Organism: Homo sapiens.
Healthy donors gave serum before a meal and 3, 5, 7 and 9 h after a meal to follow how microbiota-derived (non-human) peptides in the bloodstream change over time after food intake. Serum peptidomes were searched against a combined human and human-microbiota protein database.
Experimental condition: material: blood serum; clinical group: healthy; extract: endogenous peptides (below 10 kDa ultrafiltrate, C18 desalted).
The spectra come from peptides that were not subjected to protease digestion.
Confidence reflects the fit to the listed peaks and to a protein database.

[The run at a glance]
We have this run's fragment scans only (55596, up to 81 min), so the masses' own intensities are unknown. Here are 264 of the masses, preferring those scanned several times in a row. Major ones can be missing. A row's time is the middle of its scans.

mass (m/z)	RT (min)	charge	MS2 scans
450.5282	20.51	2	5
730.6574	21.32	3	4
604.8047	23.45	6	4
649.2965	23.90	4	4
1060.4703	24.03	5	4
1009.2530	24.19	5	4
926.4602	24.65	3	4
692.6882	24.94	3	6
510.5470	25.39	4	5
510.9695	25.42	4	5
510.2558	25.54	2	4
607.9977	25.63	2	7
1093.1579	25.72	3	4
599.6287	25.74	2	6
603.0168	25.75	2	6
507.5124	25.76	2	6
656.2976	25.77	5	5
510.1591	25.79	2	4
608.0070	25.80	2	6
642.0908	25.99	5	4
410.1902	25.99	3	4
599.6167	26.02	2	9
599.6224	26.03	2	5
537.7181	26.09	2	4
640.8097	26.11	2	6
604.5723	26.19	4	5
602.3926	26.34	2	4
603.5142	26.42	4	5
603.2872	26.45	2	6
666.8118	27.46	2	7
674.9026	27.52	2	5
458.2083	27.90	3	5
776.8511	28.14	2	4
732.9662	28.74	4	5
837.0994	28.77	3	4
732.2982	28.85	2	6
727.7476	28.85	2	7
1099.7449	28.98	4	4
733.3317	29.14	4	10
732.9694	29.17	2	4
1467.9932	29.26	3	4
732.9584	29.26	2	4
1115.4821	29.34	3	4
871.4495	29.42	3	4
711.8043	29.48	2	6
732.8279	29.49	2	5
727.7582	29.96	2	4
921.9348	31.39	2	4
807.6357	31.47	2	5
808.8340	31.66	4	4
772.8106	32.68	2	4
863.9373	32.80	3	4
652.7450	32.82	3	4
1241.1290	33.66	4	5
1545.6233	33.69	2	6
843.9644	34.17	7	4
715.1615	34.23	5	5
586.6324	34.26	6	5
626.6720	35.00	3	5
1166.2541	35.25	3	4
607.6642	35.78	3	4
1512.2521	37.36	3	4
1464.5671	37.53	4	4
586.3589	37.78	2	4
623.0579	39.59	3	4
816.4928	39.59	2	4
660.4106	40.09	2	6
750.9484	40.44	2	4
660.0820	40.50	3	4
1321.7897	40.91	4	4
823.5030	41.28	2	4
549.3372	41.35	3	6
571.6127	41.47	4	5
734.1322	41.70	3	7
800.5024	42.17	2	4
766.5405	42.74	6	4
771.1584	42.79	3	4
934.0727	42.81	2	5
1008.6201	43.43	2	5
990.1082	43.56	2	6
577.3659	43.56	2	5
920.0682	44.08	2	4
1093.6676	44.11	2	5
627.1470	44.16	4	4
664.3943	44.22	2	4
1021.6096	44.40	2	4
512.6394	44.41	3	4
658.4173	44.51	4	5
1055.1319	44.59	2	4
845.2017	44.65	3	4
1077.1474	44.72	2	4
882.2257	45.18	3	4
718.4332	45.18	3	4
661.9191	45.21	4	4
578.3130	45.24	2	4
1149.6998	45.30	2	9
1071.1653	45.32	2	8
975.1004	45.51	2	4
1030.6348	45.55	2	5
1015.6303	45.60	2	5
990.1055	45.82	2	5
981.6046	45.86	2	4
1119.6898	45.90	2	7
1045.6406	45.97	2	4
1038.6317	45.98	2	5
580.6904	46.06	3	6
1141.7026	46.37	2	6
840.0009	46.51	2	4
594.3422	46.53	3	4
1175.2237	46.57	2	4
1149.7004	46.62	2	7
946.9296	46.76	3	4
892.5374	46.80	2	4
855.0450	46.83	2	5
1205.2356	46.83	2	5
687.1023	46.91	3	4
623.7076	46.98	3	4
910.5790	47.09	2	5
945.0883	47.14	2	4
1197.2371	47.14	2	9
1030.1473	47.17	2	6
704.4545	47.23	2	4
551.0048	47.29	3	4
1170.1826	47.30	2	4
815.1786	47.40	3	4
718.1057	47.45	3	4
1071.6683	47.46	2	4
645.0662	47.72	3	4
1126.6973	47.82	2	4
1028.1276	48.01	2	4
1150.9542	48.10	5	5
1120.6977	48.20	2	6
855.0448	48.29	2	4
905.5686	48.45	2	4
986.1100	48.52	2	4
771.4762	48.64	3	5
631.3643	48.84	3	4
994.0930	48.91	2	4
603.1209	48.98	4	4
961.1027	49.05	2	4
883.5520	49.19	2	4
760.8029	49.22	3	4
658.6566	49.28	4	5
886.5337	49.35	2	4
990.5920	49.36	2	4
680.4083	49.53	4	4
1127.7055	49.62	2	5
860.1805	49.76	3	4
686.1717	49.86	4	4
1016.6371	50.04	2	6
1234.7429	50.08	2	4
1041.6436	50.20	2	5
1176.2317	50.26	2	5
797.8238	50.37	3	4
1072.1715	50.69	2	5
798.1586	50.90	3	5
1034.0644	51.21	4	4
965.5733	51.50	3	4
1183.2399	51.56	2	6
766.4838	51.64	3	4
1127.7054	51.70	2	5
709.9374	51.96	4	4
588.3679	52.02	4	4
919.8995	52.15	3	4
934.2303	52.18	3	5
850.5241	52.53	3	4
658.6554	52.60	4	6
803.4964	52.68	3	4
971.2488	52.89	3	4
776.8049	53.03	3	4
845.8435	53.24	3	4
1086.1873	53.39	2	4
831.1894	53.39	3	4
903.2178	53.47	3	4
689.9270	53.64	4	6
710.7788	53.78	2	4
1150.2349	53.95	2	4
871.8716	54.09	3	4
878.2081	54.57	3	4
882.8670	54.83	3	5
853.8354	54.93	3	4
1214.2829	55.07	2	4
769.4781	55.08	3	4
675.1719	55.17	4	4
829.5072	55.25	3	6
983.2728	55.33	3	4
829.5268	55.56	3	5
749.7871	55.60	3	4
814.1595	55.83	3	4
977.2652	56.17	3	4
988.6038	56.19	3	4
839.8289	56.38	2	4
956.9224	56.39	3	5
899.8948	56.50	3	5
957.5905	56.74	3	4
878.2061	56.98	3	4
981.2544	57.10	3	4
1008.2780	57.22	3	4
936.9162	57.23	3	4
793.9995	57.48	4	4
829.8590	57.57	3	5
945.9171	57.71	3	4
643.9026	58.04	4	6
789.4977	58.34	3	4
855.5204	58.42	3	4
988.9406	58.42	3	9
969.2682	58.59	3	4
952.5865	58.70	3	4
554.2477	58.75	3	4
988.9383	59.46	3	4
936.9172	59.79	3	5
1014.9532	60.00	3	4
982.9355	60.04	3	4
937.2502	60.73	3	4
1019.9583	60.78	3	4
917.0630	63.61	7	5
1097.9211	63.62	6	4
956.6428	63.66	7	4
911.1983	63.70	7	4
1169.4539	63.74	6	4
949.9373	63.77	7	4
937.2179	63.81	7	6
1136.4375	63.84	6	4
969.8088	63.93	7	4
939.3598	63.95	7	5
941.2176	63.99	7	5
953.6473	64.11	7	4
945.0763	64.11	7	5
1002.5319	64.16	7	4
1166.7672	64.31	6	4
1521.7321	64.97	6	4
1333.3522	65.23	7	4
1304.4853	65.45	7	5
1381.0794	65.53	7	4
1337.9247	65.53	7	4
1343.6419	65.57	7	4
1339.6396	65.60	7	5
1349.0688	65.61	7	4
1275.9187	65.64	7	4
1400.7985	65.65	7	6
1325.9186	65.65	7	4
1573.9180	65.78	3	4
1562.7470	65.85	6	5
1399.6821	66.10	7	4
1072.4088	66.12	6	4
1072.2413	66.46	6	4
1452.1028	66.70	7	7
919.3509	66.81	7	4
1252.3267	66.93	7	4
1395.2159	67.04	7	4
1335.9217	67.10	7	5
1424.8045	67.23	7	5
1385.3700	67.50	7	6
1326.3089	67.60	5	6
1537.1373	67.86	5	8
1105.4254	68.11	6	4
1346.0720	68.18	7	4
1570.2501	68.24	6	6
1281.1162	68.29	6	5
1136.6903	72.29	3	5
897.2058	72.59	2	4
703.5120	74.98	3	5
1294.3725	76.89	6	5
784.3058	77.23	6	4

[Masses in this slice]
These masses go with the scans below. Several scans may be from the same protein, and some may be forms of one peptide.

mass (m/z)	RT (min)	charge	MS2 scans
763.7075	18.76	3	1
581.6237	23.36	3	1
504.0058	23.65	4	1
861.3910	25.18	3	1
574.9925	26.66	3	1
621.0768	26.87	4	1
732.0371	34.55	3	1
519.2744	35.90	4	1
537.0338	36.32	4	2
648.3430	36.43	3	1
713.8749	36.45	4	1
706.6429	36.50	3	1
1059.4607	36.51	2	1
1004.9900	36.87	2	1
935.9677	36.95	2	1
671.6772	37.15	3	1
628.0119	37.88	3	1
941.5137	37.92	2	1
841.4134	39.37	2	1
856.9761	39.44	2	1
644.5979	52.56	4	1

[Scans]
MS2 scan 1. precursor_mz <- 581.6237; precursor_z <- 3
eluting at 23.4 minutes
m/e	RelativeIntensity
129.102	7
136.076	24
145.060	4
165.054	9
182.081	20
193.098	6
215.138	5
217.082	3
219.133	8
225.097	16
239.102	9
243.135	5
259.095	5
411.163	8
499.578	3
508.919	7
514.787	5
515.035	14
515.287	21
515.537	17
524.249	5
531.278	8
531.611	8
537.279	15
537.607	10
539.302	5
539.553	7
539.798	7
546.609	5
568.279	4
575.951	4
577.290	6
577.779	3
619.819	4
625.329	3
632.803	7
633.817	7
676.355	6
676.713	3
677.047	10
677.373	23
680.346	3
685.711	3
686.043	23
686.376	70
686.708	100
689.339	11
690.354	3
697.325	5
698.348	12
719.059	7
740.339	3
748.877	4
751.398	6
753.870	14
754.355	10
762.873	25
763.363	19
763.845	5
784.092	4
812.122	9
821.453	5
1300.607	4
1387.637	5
Best hit: HSGEISERKEIEELS (confidence 99%)
Ion assignments: [(219.133, "y2"), (225.097, "b2"), (411.163, "b4"), (524.249, "b5"), (577.290, "b10++"), (633.817, "b11++"), (698.348, "b12++"), (762.873, "b13++"), (568.279, "b10-H2O++"), (689.339, "b12-H2O++"), (753.870, "b13-H2O++"), (754.355, "b13-NH3++"), (575.951, "p-NH3+++")]

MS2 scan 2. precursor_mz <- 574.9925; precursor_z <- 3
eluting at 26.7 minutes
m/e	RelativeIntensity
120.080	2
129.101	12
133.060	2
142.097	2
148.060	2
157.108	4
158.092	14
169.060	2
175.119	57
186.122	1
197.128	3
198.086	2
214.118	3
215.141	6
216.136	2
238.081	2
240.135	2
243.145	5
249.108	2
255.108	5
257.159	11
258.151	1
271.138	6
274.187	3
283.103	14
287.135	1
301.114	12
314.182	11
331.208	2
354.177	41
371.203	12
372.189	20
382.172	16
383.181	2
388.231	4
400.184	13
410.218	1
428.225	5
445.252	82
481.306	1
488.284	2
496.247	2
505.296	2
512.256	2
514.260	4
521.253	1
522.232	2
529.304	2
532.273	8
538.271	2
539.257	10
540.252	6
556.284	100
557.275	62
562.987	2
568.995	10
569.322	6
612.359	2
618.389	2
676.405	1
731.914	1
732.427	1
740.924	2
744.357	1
Best hit: EIEKFDKSKLKKTE (confidence 90%)
Ion assignments: [(148.060, "y1"), (249.108, "y2"), (505.296, "y4"), (618.389, "y5"), (481.306, "y8++"), (612.359, "y10++"), (676.405, "y11++"), (740.924, "y12++"), (731.914, "y12-H2O++"), (744.357, "b6-H2O"), (215.141, "a2"), (568.995, "p-H2O+++"), (569.322, "p-NH3+++"), (120.080, "imm(F)")]

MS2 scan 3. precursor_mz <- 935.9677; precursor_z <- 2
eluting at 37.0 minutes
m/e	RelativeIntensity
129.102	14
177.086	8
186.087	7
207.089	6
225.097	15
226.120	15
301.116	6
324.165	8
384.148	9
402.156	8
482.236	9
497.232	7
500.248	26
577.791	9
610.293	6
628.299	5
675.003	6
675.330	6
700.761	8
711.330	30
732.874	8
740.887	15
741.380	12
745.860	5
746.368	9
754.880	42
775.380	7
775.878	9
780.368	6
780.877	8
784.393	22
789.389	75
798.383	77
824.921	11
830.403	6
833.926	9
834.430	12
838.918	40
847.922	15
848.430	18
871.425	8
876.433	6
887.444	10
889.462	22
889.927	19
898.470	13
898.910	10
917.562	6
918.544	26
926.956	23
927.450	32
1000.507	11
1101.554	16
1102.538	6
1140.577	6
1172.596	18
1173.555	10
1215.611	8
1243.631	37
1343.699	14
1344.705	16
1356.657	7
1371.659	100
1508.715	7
Best hit: (ac)-SGQSLTDRITAAQHSVTG (confidence 99%)
Ion assignments: [(177.086, "y2"), (500.248, "y5"), (628.299, "y6"), (871.425, "y9"), (402.156, "b4"), (1000.507, "b9"), (1101.554, "b10"), (1172.596, "b11"), (1243.631, "b12"), (1508.715, "b14"), (754.880, "b14++"), (798.383, "b15++"), (847.922, "b16++"), (482.236, "y5-H2O"), (610.293, "y6-H2O"), (833.926, "y16-H2O++"), (834.430, "y16-NH3++"), (384.148, "b4-H2O"), (497.232, "b5-H2O"), (577.791, "b11-H2O++"), (745.860, "b14-H2O++"), (746.368, "b14-NH3++"), (789.389, "b15-H2O++"), (838.918, "b16-H2O++"), (889.462, "b17-H2O++"), (889.927, "b17-NH3++"), (926.956, "p-H2O++"), (927.450, "p-NH3++"), (186.087, "GQ internal"), (207.089, "HS-H2O internal"), (225.097, "HS internal"), (324.165, "HSV internal"), (848.430, "b16++ isotope")]

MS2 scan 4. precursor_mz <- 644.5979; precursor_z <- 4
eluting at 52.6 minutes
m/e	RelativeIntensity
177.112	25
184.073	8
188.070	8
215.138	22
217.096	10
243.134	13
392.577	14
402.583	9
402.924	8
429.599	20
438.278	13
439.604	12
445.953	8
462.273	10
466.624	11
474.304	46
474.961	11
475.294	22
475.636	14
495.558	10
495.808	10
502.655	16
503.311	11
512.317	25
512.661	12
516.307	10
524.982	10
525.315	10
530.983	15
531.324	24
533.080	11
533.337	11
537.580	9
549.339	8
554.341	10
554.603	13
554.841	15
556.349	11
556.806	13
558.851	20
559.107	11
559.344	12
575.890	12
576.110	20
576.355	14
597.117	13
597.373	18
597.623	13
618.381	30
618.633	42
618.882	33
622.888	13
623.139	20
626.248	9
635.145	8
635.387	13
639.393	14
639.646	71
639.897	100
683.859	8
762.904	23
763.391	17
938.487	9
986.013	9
Best hit: LESFKVSFLSALEEYTKKLNTQ (confidence 60%)
Ion assignments: [(683.859, "y11++"), (762.904, "y13++"), (986.013, "y17++"), (243.134, "b2"), (938.487, "b8"), (215.138, "a2")]

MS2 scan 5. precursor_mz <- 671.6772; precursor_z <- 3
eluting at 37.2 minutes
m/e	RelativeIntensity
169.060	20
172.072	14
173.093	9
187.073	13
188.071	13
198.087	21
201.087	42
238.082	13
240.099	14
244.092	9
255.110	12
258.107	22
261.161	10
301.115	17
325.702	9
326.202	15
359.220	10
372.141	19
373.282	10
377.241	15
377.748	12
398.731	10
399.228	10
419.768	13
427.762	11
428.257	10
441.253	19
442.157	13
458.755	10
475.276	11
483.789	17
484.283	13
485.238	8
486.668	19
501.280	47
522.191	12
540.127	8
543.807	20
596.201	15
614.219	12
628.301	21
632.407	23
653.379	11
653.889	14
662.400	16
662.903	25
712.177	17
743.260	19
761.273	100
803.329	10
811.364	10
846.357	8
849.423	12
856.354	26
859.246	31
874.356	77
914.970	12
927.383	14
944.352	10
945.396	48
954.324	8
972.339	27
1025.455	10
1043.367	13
Best hit: (ac)-AAPEERDLTQEQTEKLL (confidence 60%)
Ion assignments: [(373.282, "y3"), (914.970, "y15++"), (811.364, "b7")]

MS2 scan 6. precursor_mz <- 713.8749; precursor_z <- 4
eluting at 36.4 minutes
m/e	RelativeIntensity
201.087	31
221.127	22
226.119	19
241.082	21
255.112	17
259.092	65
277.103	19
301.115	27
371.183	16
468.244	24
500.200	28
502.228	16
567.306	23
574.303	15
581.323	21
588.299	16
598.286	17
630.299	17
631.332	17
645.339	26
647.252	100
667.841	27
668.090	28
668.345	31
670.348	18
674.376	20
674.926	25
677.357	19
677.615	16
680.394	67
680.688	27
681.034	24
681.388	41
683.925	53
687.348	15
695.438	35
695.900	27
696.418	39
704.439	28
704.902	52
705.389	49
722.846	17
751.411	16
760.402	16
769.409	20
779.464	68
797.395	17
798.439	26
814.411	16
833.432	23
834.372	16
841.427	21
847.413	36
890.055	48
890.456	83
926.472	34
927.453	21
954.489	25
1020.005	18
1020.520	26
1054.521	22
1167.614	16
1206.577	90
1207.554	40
Best hit: ALKDEEKMELQEIQLKEAKHIAEE (confidence 90%)
Ion assignments: [(277.103, "y2"), (598.286, "y5"), (926.472, "y8"), (1167.614, "y10"), (704.902, "y12++"), (769.409, "y13++"), (833.432, "y14++"), (954.489, "y16++"), (847.413, "y21+++"), (667.841, "y22++++"), (814.411, "b7"), (722.846, "b12++"), (259.092, "y2-H2O"), (695.900, "y12-H2O++"), (760.402, "y13-H2O++"), (797.395, "b7-NH3"), (927.453, "b8-H2O"), (1020.005, "b17-NH3++"), (502.228, "MELQ internal"), (668.090, "y22++++ isotope"), (668.345, "y22++++ 2nd isotope")]

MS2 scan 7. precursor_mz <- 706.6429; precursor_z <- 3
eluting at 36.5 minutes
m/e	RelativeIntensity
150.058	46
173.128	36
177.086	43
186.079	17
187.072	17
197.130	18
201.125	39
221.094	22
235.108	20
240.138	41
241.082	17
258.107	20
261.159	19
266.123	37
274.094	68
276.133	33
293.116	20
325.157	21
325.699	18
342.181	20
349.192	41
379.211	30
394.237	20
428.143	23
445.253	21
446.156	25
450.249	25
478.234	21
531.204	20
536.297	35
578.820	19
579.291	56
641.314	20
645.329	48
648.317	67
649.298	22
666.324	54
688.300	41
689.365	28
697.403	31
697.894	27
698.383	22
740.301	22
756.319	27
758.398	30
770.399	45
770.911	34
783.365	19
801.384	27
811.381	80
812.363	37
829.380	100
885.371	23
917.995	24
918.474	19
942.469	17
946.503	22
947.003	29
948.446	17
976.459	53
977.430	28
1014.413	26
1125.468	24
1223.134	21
Best hit: HQIAESYFQEEDYEKAM (confidence 99%)
Ion assignments: [(150.058, "y1"), (221.094, "y2"), (349.192, "y3"), (478.234, "y4"), (756.319, "y6"), (885.371, "y7"), (1014.413, "y8"), (266.123, "b2"), (379.211, "b3"), (450.249, "b4"), (579.291, "b5"), (666.324, "b6"), (829.380, "b7"), (976.459, "b8"), (648.317, "b6-H2O"), (649.298, "b6-NH3"), (811.381, "b7-H2O"), (812.363, "b7-NH3")]

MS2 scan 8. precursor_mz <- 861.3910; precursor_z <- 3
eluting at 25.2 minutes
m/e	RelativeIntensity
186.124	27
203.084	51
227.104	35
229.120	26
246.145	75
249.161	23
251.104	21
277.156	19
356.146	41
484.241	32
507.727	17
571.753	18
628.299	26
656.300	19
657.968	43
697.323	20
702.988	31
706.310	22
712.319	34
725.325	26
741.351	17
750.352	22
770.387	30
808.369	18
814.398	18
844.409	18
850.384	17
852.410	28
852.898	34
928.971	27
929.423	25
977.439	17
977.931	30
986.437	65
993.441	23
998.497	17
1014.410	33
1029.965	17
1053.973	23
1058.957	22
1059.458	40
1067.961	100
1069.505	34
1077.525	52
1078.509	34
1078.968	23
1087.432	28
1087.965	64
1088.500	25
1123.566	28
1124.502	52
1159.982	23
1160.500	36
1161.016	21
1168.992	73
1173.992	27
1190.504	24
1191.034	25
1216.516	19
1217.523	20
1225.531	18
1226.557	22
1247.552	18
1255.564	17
Best hit: MAPEEKGDKDDQLNKETEDYLN (confidence 90%)
Ion assignments: [(246.145, "y2"), (741.351, "y12++"), (203.084, "b2"), (1216.516, "b11"), (1029.965, "b18++"), (1168.992, "b20++"), (1225.531, "b21++"), (229.120, "y2-NH3"), (993.441, "y8-H2O"), (725.325, "b7-H2O"), (1078.968, "b19-NH3++"), (1160.500, "b20-NH3++"), (356.146, "PEE internal"), (484.241, "PEEK internal"), (1217.523, "b11 isotope")]

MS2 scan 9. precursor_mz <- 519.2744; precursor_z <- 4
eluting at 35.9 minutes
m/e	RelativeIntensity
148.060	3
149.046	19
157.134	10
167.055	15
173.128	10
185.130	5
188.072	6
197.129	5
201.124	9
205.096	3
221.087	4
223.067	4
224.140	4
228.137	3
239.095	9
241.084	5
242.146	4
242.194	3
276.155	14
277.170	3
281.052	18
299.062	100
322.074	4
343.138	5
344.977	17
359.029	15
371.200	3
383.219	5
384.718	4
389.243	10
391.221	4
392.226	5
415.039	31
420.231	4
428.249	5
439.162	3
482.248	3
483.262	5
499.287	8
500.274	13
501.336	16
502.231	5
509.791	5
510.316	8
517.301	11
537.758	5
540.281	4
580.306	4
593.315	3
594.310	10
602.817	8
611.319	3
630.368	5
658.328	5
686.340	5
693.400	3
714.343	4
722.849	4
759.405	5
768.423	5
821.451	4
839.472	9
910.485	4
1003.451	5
Best hit: ALKDEEKMELQEIQLKE (confidence 99%)
Ion assignments: [(148.060, "y1"), (276.155, "y2"), (389.243, "y3"), (517.301, "y4"), (759.405, "y12++"), (185.130, "b2"), (428.249, "b4"), (686.340, "b6"), (537.758, "b9++"), (594.310, "b10++"), (658.328, "b11++"), (722.849, "b12++"), (499.287, "y4-H2O"), (500.274, "y4-NH3"), (714.343, "b12-NH3++"), (157.134, "a2"), (502.231, "MELQ internal")]

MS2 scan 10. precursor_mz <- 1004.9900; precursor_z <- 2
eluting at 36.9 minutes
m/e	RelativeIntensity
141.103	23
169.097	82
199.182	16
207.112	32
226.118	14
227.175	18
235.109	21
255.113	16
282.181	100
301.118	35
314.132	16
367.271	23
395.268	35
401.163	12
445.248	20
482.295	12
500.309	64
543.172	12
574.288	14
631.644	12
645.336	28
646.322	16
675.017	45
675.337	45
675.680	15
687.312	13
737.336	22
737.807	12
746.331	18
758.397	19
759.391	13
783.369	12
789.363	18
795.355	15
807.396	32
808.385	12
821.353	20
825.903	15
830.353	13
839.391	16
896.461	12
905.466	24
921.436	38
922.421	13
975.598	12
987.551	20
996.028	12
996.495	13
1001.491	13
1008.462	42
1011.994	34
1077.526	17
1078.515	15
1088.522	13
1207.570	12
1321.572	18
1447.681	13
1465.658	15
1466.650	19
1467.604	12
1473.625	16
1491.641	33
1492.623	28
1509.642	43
Best hit: SFSDEKLNSPTDSTPALLS (confidence 90%)
Ion assignments: [(500.309, "y5"), (235.109, "b2"), (807.396, "b7"), (921.436, "b8"), (1008.462, "b9"), (1321.572, "b12"), (1509.642, "b14"), (839.391, "b16++"), (482.295, "y5-H2O"), (789.363, "b7-H2O"), (1491.641, "b14-H2O"), (1492.623, "b14-NH3"), (746.331, "b14-H2O++"), (795.355, "b15-NH3++"), (207.112, "a2"), (996.495, "p-NH3++"), (282.181, "PAL internal"), (395.268, "PALL internal")]

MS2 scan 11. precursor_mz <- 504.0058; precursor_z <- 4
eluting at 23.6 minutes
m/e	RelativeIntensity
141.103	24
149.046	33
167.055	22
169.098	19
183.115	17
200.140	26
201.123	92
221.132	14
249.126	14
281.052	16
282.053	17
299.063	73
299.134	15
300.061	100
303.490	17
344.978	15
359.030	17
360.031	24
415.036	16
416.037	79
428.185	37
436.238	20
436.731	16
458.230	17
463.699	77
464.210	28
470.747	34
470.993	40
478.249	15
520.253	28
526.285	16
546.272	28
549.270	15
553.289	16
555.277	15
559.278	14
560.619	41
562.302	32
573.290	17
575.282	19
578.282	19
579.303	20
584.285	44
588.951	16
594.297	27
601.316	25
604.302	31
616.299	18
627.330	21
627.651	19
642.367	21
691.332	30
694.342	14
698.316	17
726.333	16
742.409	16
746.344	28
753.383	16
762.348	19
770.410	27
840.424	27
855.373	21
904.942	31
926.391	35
Best hit: SHRESEEALQKRLDEVS (confidence 90%)
Ion assignments: [(855.373, "b7"), (428.185, "b7++"), (926.391, "b8"), (463.699, "b8++"), (520.253, "b9++"), (584.285, "b10++"), (840.424, "b14++"), (560.619, "b14+++"), (904.942, "b15++")]

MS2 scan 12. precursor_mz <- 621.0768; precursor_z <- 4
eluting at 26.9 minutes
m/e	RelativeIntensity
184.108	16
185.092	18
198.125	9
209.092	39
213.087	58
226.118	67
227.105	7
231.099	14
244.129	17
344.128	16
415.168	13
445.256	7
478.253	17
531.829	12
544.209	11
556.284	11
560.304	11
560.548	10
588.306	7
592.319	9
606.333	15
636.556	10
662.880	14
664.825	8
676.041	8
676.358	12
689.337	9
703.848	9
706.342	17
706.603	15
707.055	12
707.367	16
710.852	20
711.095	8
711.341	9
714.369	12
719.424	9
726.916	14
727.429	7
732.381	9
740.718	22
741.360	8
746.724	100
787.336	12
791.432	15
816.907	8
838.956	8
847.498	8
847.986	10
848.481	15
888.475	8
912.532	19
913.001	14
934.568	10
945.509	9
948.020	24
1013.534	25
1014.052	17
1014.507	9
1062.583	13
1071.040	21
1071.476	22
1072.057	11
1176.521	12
Best hit: DKPDMAEIEKFDKSKLKKTET (confidence 99%)
Ion assignments: [(478.253, "y4"), (719.424, "y6"), (934.568, "y8"), (531.829, "y9++"), (662.880, "y11++"), (726.916, "y12++"), (791.432, "y13++"), (847.986, "y14++"), (948.020, "y16++"), (1013.534, "y17++"), (676.041, "y17+++"), (714.369, "y18+++"), (746.724, "y19+++"), (592.319, "y20++++"), (244.129, "b2"), (787.336, "b7"), (588.306, "b15+++"), (231.099, "y2-H2O"), (226.118, "b2-H2O"), (227.105, "b2-NH3"), (344.128, "PDM internal"), (544.209, "PDMAE internal"), (848.481, "y14++ isotope")]

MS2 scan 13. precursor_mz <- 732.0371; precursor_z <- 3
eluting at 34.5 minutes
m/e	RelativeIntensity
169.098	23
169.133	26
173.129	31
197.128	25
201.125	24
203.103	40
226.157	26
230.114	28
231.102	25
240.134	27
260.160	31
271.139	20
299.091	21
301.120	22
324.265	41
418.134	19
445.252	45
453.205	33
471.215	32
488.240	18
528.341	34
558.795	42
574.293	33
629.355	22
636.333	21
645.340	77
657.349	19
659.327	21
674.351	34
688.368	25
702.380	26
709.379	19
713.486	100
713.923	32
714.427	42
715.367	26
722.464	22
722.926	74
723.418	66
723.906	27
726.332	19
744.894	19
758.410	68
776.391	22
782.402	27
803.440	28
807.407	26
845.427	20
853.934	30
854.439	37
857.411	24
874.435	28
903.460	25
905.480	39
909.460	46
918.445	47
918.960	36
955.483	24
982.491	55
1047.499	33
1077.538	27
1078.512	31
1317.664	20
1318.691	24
Best hit: TEKETLFNDSRNKIEELQ (confidence 90%)
Ion assignments: [(260.160, "y2"), (558.795, "y9++"), (853.934, "y14++"), (918.445, "y15++"), (982.491, "y16++"), (231.102, "b2"), (488.240, "b4"), (702.380, "b6"), (1078.512, "b9"), (782.402, "b13++"), (903.460, "b15++"), (845.427, "y14-NH3++"), (909.460, "y15-H2O++"), (471.215, "b4-NH3"), (203.103, "a2"), (854.439, "y14++ isotope")]

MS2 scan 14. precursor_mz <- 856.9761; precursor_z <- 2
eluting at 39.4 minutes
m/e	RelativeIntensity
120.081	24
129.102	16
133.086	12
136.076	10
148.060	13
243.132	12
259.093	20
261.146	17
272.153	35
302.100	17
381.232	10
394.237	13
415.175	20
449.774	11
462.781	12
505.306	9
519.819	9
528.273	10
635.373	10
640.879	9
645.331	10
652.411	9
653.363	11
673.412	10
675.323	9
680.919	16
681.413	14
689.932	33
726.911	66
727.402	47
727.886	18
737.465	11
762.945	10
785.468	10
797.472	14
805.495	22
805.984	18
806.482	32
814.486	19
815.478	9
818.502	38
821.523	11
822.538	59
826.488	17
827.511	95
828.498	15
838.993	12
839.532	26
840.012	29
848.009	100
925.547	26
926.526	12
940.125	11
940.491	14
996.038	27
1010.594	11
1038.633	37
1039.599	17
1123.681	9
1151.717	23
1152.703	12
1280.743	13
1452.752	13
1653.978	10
Best hit: EEVARKLVIIEGDLE (confidence 99%)
Ion assignments: [(148.060, "y1"), (261.146, "y2"), (675.323, "y6"), (259.093, "b2"), (826.488, "b7"), (925.547, "b8"), (1038.633, "b9"), (519.819, "b9++"), (1151.717, "b10"), (1280.743, "b11"), (640.879, "b11++"), (726.911, "b13++"), (243.132, "y2-H2O"), (415.175, "y4-H2O"), (302.100, "EGD internal")]

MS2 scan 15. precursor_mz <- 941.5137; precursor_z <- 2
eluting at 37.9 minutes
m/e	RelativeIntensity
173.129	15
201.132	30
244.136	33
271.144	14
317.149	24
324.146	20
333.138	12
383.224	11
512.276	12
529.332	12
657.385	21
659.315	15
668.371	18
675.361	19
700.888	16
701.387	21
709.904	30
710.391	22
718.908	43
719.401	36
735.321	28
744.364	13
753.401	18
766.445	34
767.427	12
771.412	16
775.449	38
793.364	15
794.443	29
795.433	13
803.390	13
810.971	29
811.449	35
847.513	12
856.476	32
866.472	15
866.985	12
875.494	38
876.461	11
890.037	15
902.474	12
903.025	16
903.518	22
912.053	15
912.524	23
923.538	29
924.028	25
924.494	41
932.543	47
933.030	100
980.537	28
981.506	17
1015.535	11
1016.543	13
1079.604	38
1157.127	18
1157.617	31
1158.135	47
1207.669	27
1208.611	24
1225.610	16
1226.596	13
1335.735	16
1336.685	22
Best hit: KVTSIQHWVQKTIAEN (confidence 99%)
Ion assignments: [(333.138, "y3"), (675.361, "y6"), (902.474, "y8"), (1225.610, "y10"), (529.332, "b5"), (657.385, "b6"), (794.443, "b7"), (980.537, "b8"), (1079.604, "b9"), (1207.669, "b10"), (1335.735, "b11"), (668.371, "b11++"), (718.908, "b12++"), (775.449, "b13++"), (810.971, "b14++"), (875.494, "b15++"), (1208.611, "y10-NH3"), (1336.685, "y11-NH3"), (709.904, "b12-H2O++"), (710.391, "b12-NH3++"), (766.445, "b13-H2O++"), (866.472, "b15-H2O++"), (866.985, "b15-NH3++")]

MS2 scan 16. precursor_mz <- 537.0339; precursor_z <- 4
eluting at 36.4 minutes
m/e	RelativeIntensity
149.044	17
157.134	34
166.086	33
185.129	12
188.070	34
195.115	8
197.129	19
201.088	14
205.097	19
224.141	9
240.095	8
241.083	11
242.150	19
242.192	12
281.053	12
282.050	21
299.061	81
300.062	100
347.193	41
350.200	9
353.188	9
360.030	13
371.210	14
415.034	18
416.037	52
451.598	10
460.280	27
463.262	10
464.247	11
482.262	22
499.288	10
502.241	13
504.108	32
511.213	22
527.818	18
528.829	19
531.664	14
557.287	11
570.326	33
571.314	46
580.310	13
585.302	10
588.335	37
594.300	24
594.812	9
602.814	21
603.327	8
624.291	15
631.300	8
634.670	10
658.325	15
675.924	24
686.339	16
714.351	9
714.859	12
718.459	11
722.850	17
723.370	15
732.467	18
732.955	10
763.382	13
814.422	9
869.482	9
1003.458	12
Relative to scan 9, this peptide measures about 71.04 Da heavier. The peaks in common include that scan's b2, b6, b10++, b11++ and b12++. Shifted by that mass: scan 9's y2 to 347.193 (y3 here), y3 to 460.280 (y4 here), y4 to 588.335 (y5 here).
Best hit: ALKDEEKMELQEIQLKEA (confidence 99%)
Ion assignments: [(347.193, "y3"), (460.280, "y4"), (588.335, "y5"), (185.129, "b2"), (557.287, "b5"), (686.339, "b6"), (814.422, "b7"), (594.300, "b10++"), (658.325, "b11++"), (722.850, "b12++"), (201.088, "y2-H2O"), (570.326, "y5-H2O"), (571.314, "y5-NH3"), (585.302, "b10-H2O++"), (714.351, "b12-NH3++"), (157.134, "a2"), (499.288, "QLKE internal"), (714.859, "b12-NH3++ isotope")]

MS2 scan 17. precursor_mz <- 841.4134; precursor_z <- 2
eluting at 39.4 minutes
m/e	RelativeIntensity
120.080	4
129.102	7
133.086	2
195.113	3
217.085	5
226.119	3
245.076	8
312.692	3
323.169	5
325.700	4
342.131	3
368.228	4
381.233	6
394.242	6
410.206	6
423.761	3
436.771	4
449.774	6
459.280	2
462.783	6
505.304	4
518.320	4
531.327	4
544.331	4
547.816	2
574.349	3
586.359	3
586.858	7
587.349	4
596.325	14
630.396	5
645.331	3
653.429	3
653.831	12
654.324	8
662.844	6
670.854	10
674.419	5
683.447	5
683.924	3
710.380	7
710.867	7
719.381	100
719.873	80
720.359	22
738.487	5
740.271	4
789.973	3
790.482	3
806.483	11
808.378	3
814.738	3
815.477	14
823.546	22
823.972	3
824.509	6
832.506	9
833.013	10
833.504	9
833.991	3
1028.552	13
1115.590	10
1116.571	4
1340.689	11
Best hit: DEPPQSPWDRVKDL (confidence 90%)
Ion assignments: [(630.396, "y5"), (1028.552, "y8"), (1115.590, "y9"), (1340.689, "y11"), (670.854, "y11++"), (719.381, "y12++"), (245.076, "b2"), (342.131, "b3"), (710.380, "y12-H2O++"), (710.867, "y12-NH3++"), (217.085, "a2"), (410.206, "PPQS internal")]

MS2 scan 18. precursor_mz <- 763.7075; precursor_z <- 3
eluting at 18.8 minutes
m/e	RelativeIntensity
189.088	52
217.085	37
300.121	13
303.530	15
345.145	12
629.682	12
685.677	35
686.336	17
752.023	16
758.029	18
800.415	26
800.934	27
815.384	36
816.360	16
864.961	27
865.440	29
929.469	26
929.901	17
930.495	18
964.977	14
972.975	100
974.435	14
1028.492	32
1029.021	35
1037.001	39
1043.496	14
Best hit: SEQSEESVGGRVAERKQVENA (confidence 90%)
Ion assignments: [(864.961, "y16++"), (217.085, "b2"), (345.145, "b3"), (865.440, "b16++"), (929.469, "b17++"), (189.088, "a2"), (758.029, "p-NH3+++")]

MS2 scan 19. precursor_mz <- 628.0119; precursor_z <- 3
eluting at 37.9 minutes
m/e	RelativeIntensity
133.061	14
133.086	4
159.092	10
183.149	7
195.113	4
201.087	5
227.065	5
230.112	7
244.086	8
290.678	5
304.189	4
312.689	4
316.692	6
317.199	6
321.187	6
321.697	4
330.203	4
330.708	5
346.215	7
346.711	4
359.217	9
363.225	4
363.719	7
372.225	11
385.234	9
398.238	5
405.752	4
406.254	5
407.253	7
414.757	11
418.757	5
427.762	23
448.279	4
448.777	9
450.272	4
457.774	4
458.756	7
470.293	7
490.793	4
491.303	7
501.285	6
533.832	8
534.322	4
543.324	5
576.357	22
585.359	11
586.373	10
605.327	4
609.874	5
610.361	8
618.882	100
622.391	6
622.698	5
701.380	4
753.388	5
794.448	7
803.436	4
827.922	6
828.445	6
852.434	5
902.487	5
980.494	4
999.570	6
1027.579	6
Best hit: KVTSIQHWVQKTIAEN (confidence 90%)
Ion assignments: [(133.061, "y1"), (803.436, "y7"), (902.487, "y8"), (827.922, "y14++"), (794.448, "b7"), (398.238, "b4-H2O"), (159.092, "imm(W)")]

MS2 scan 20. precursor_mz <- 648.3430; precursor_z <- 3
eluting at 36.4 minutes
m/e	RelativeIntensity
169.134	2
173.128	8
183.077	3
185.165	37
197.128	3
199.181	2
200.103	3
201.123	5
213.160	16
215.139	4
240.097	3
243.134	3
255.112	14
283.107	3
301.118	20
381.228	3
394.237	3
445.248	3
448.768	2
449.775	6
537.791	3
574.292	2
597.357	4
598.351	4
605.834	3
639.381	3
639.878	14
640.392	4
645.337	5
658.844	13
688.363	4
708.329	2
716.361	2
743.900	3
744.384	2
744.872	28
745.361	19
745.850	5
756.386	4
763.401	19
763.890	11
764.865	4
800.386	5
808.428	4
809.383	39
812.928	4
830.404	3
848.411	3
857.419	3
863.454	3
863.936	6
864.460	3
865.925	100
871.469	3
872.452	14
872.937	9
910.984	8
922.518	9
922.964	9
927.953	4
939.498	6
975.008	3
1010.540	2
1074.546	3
Best hit: VIIEGDLERTEERAELA (confidence 90%)
Ion assignments: [(688.363, "y6"), (1074.546, "y9"), (537.791, "y9++"), (658.844, "y11++"), (716.361, "y12++"), (744.872, "y13++"), (809.383, "y14++"), (865.925, "y15++"), (213.160, "b2"), (800.386, "y7-NH3"), (857.419, "y15-NH3++"), (185.165, "a2"), (215.139, "IE-CO internal"), (243.134, "IE internal")]

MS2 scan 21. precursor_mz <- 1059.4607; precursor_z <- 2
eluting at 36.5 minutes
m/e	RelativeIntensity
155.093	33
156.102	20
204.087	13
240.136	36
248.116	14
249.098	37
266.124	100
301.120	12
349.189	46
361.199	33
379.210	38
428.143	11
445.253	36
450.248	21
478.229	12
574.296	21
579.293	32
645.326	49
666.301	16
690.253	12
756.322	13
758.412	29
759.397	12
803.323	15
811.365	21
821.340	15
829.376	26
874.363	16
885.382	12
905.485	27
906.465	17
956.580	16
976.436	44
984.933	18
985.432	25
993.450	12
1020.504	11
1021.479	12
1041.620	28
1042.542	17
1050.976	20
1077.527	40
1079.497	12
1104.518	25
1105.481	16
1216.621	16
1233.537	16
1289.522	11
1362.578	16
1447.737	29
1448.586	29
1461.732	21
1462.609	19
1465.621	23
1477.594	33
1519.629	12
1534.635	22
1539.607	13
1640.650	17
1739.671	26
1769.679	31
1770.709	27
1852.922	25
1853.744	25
Same neutral mass as scan 7, at another charge and at about the same time. Recurring here: scan 7's b3, b4, b5, b7, y3, y4, y6 and y7.
Best hit: HQIAESYFQEEDYEKAM (confidence 99%)
Ion assignments: [(349.189, "y3"), (478.229, "y4"), (756.322, "y6"), (885.382, "y7"), (1289.522, "y10"), (1539.607, "y12"), (266.124, "b2"), (379.210, "b3"), (450.248, "b4"), (579.293, "b5"), (829.376, "b7"), (976.436, "b8"), (1104.518, "b9"), (1233.537, "b10"), (1362.578, "b11"), (1477.594, "b12"), (984.933, "b16++"), (248.116, "b2-H2O"), (249.098, "b2-NH3"), (361.199, "b3-H2O"), (811.365, "b7-H2O"), (985.432, "b16++ isotope")]

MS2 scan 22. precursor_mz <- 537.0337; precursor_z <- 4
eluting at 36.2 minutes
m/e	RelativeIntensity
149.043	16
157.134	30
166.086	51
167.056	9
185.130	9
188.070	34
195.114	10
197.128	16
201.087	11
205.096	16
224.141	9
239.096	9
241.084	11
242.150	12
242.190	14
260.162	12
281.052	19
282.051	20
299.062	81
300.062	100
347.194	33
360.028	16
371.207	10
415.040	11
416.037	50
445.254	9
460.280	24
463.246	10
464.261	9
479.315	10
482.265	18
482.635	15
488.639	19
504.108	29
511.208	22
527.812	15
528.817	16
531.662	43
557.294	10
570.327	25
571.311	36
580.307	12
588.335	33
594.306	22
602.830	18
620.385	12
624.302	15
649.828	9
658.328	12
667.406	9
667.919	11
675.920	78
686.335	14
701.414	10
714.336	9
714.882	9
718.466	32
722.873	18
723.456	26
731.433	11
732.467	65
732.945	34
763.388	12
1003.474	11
The same precursor as scan 16 and at about the same time. Recurring here: scan 16's b2, b5, b6, b10++, b11++, y3, y4 and y5.
Best hit: ALKDEEKMELQEIQLKEA (confidence 99%)
Ion assignments: [(347.194, "y3"), (460.280, "y4"), (588.335, "y5"), (701.414, "y6"), (185.130, "b2"), (557.294, "b5"), (686.335, "b6"), (594.306, "b10++"), (658.328, "b11++"), (201.087, "y2-H2O"), (570.327, "y5-H2O"), (571.311, "y5-NH3"), (649.828, "b11-NH3++"), (714.336, "b12-NH3++"), (157.134, "a2")]

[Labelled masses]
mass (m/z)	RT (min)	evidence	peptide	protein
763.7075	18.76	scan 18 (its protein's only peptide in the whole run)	SEQSEESVGGRVAERKQVENA	LIMA1 (rests on one peptide)
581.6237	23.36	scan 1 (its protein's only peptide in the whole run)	HSGEISERKEIEELS	BANK1 (rests on one peptide)
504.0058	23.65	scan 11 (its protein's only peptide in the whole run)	SHRESEEALQKRLDEVS	RRBP1 (rests on one peptide)
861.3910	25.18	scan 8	MAPEEKGDKDDQLNKETEDYLN	CNST
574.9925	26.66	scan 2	EIEKFDKSKLKKTE	TMSB4X (or a close relative)
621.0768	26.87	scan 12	DKPDMAEIEKFDKSKLKKTET	TMSB4X
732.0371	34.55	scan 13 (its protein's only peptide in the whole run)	TEKETLFNDSRNKIEELQ	GRIPAP1 (rests on one peptide)
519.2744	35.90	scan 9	ALKDEEKMELQEIQLKE	TPM3
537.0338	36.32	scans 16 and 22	ALKDEEKMELQEIQLKEA	TPM3
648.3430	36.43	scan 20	VIIEGDLERTEERAELA	TPM3
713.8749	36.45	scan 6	ALKDEEKMELQEIQLKEAKHIAEE	TPM3
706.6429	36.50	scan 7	HQIAESYFQEEDYEKAM	CNST
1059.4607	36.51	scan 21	HQIAESYFQEEDYEKAM	CNST
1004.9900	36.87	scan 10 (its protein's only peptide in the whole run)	SFSDEKLNSPTDSTPALLS	RGCC (rests on one peptide)
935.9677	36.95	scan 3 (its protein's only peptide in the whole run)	(ac)-SGQSLTDRITAAQHSVTG	PICALM (rests on one peptide)
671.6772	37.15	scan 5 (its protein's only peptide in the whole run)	(ac)-AAPEERDLTQEQTEKLL (uncertain)	FAF2, if the peptide is right (rests on one peptide)
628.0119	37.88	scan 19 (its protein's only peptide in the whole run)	KVTSIQHWVQKTIAEN	HPR (rests on one peptide)
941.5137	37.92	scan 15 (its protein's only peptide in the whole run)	KVTSIQHWVQKTIAEN	HPR (rests on one peptide)
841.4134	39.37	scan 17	DEPPQSPWDRVKDL	APOA1
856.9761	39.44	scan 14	EEVARKLVIIEGDLE	TPM3
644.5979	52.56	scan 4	LESFKVSFLSALEEYTKKLNTQ (uncertain)	APOA1, if the peptide is right

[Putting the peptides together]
- Scans 2 and 12: 2 peptides of Thymosin beta-4 (TMSB4X, P62328). These scans cover residues 3-23 of its 44 residues. 1 of the peptides could also come from a close relative.
- Scans 6, 9, 14, 16, 20 and 22: 5 peptides of Tropomyosin alpha-3 chain (TPM3, P06753). These scans cover residues 135-158 and 164-187 of its 285 residues.
- Scans 7, 8 and 21: 2 peptides of Consortin (CNST, Q6PJW8). These scans cover residues 194-210 and 528-549 of its 725 residues.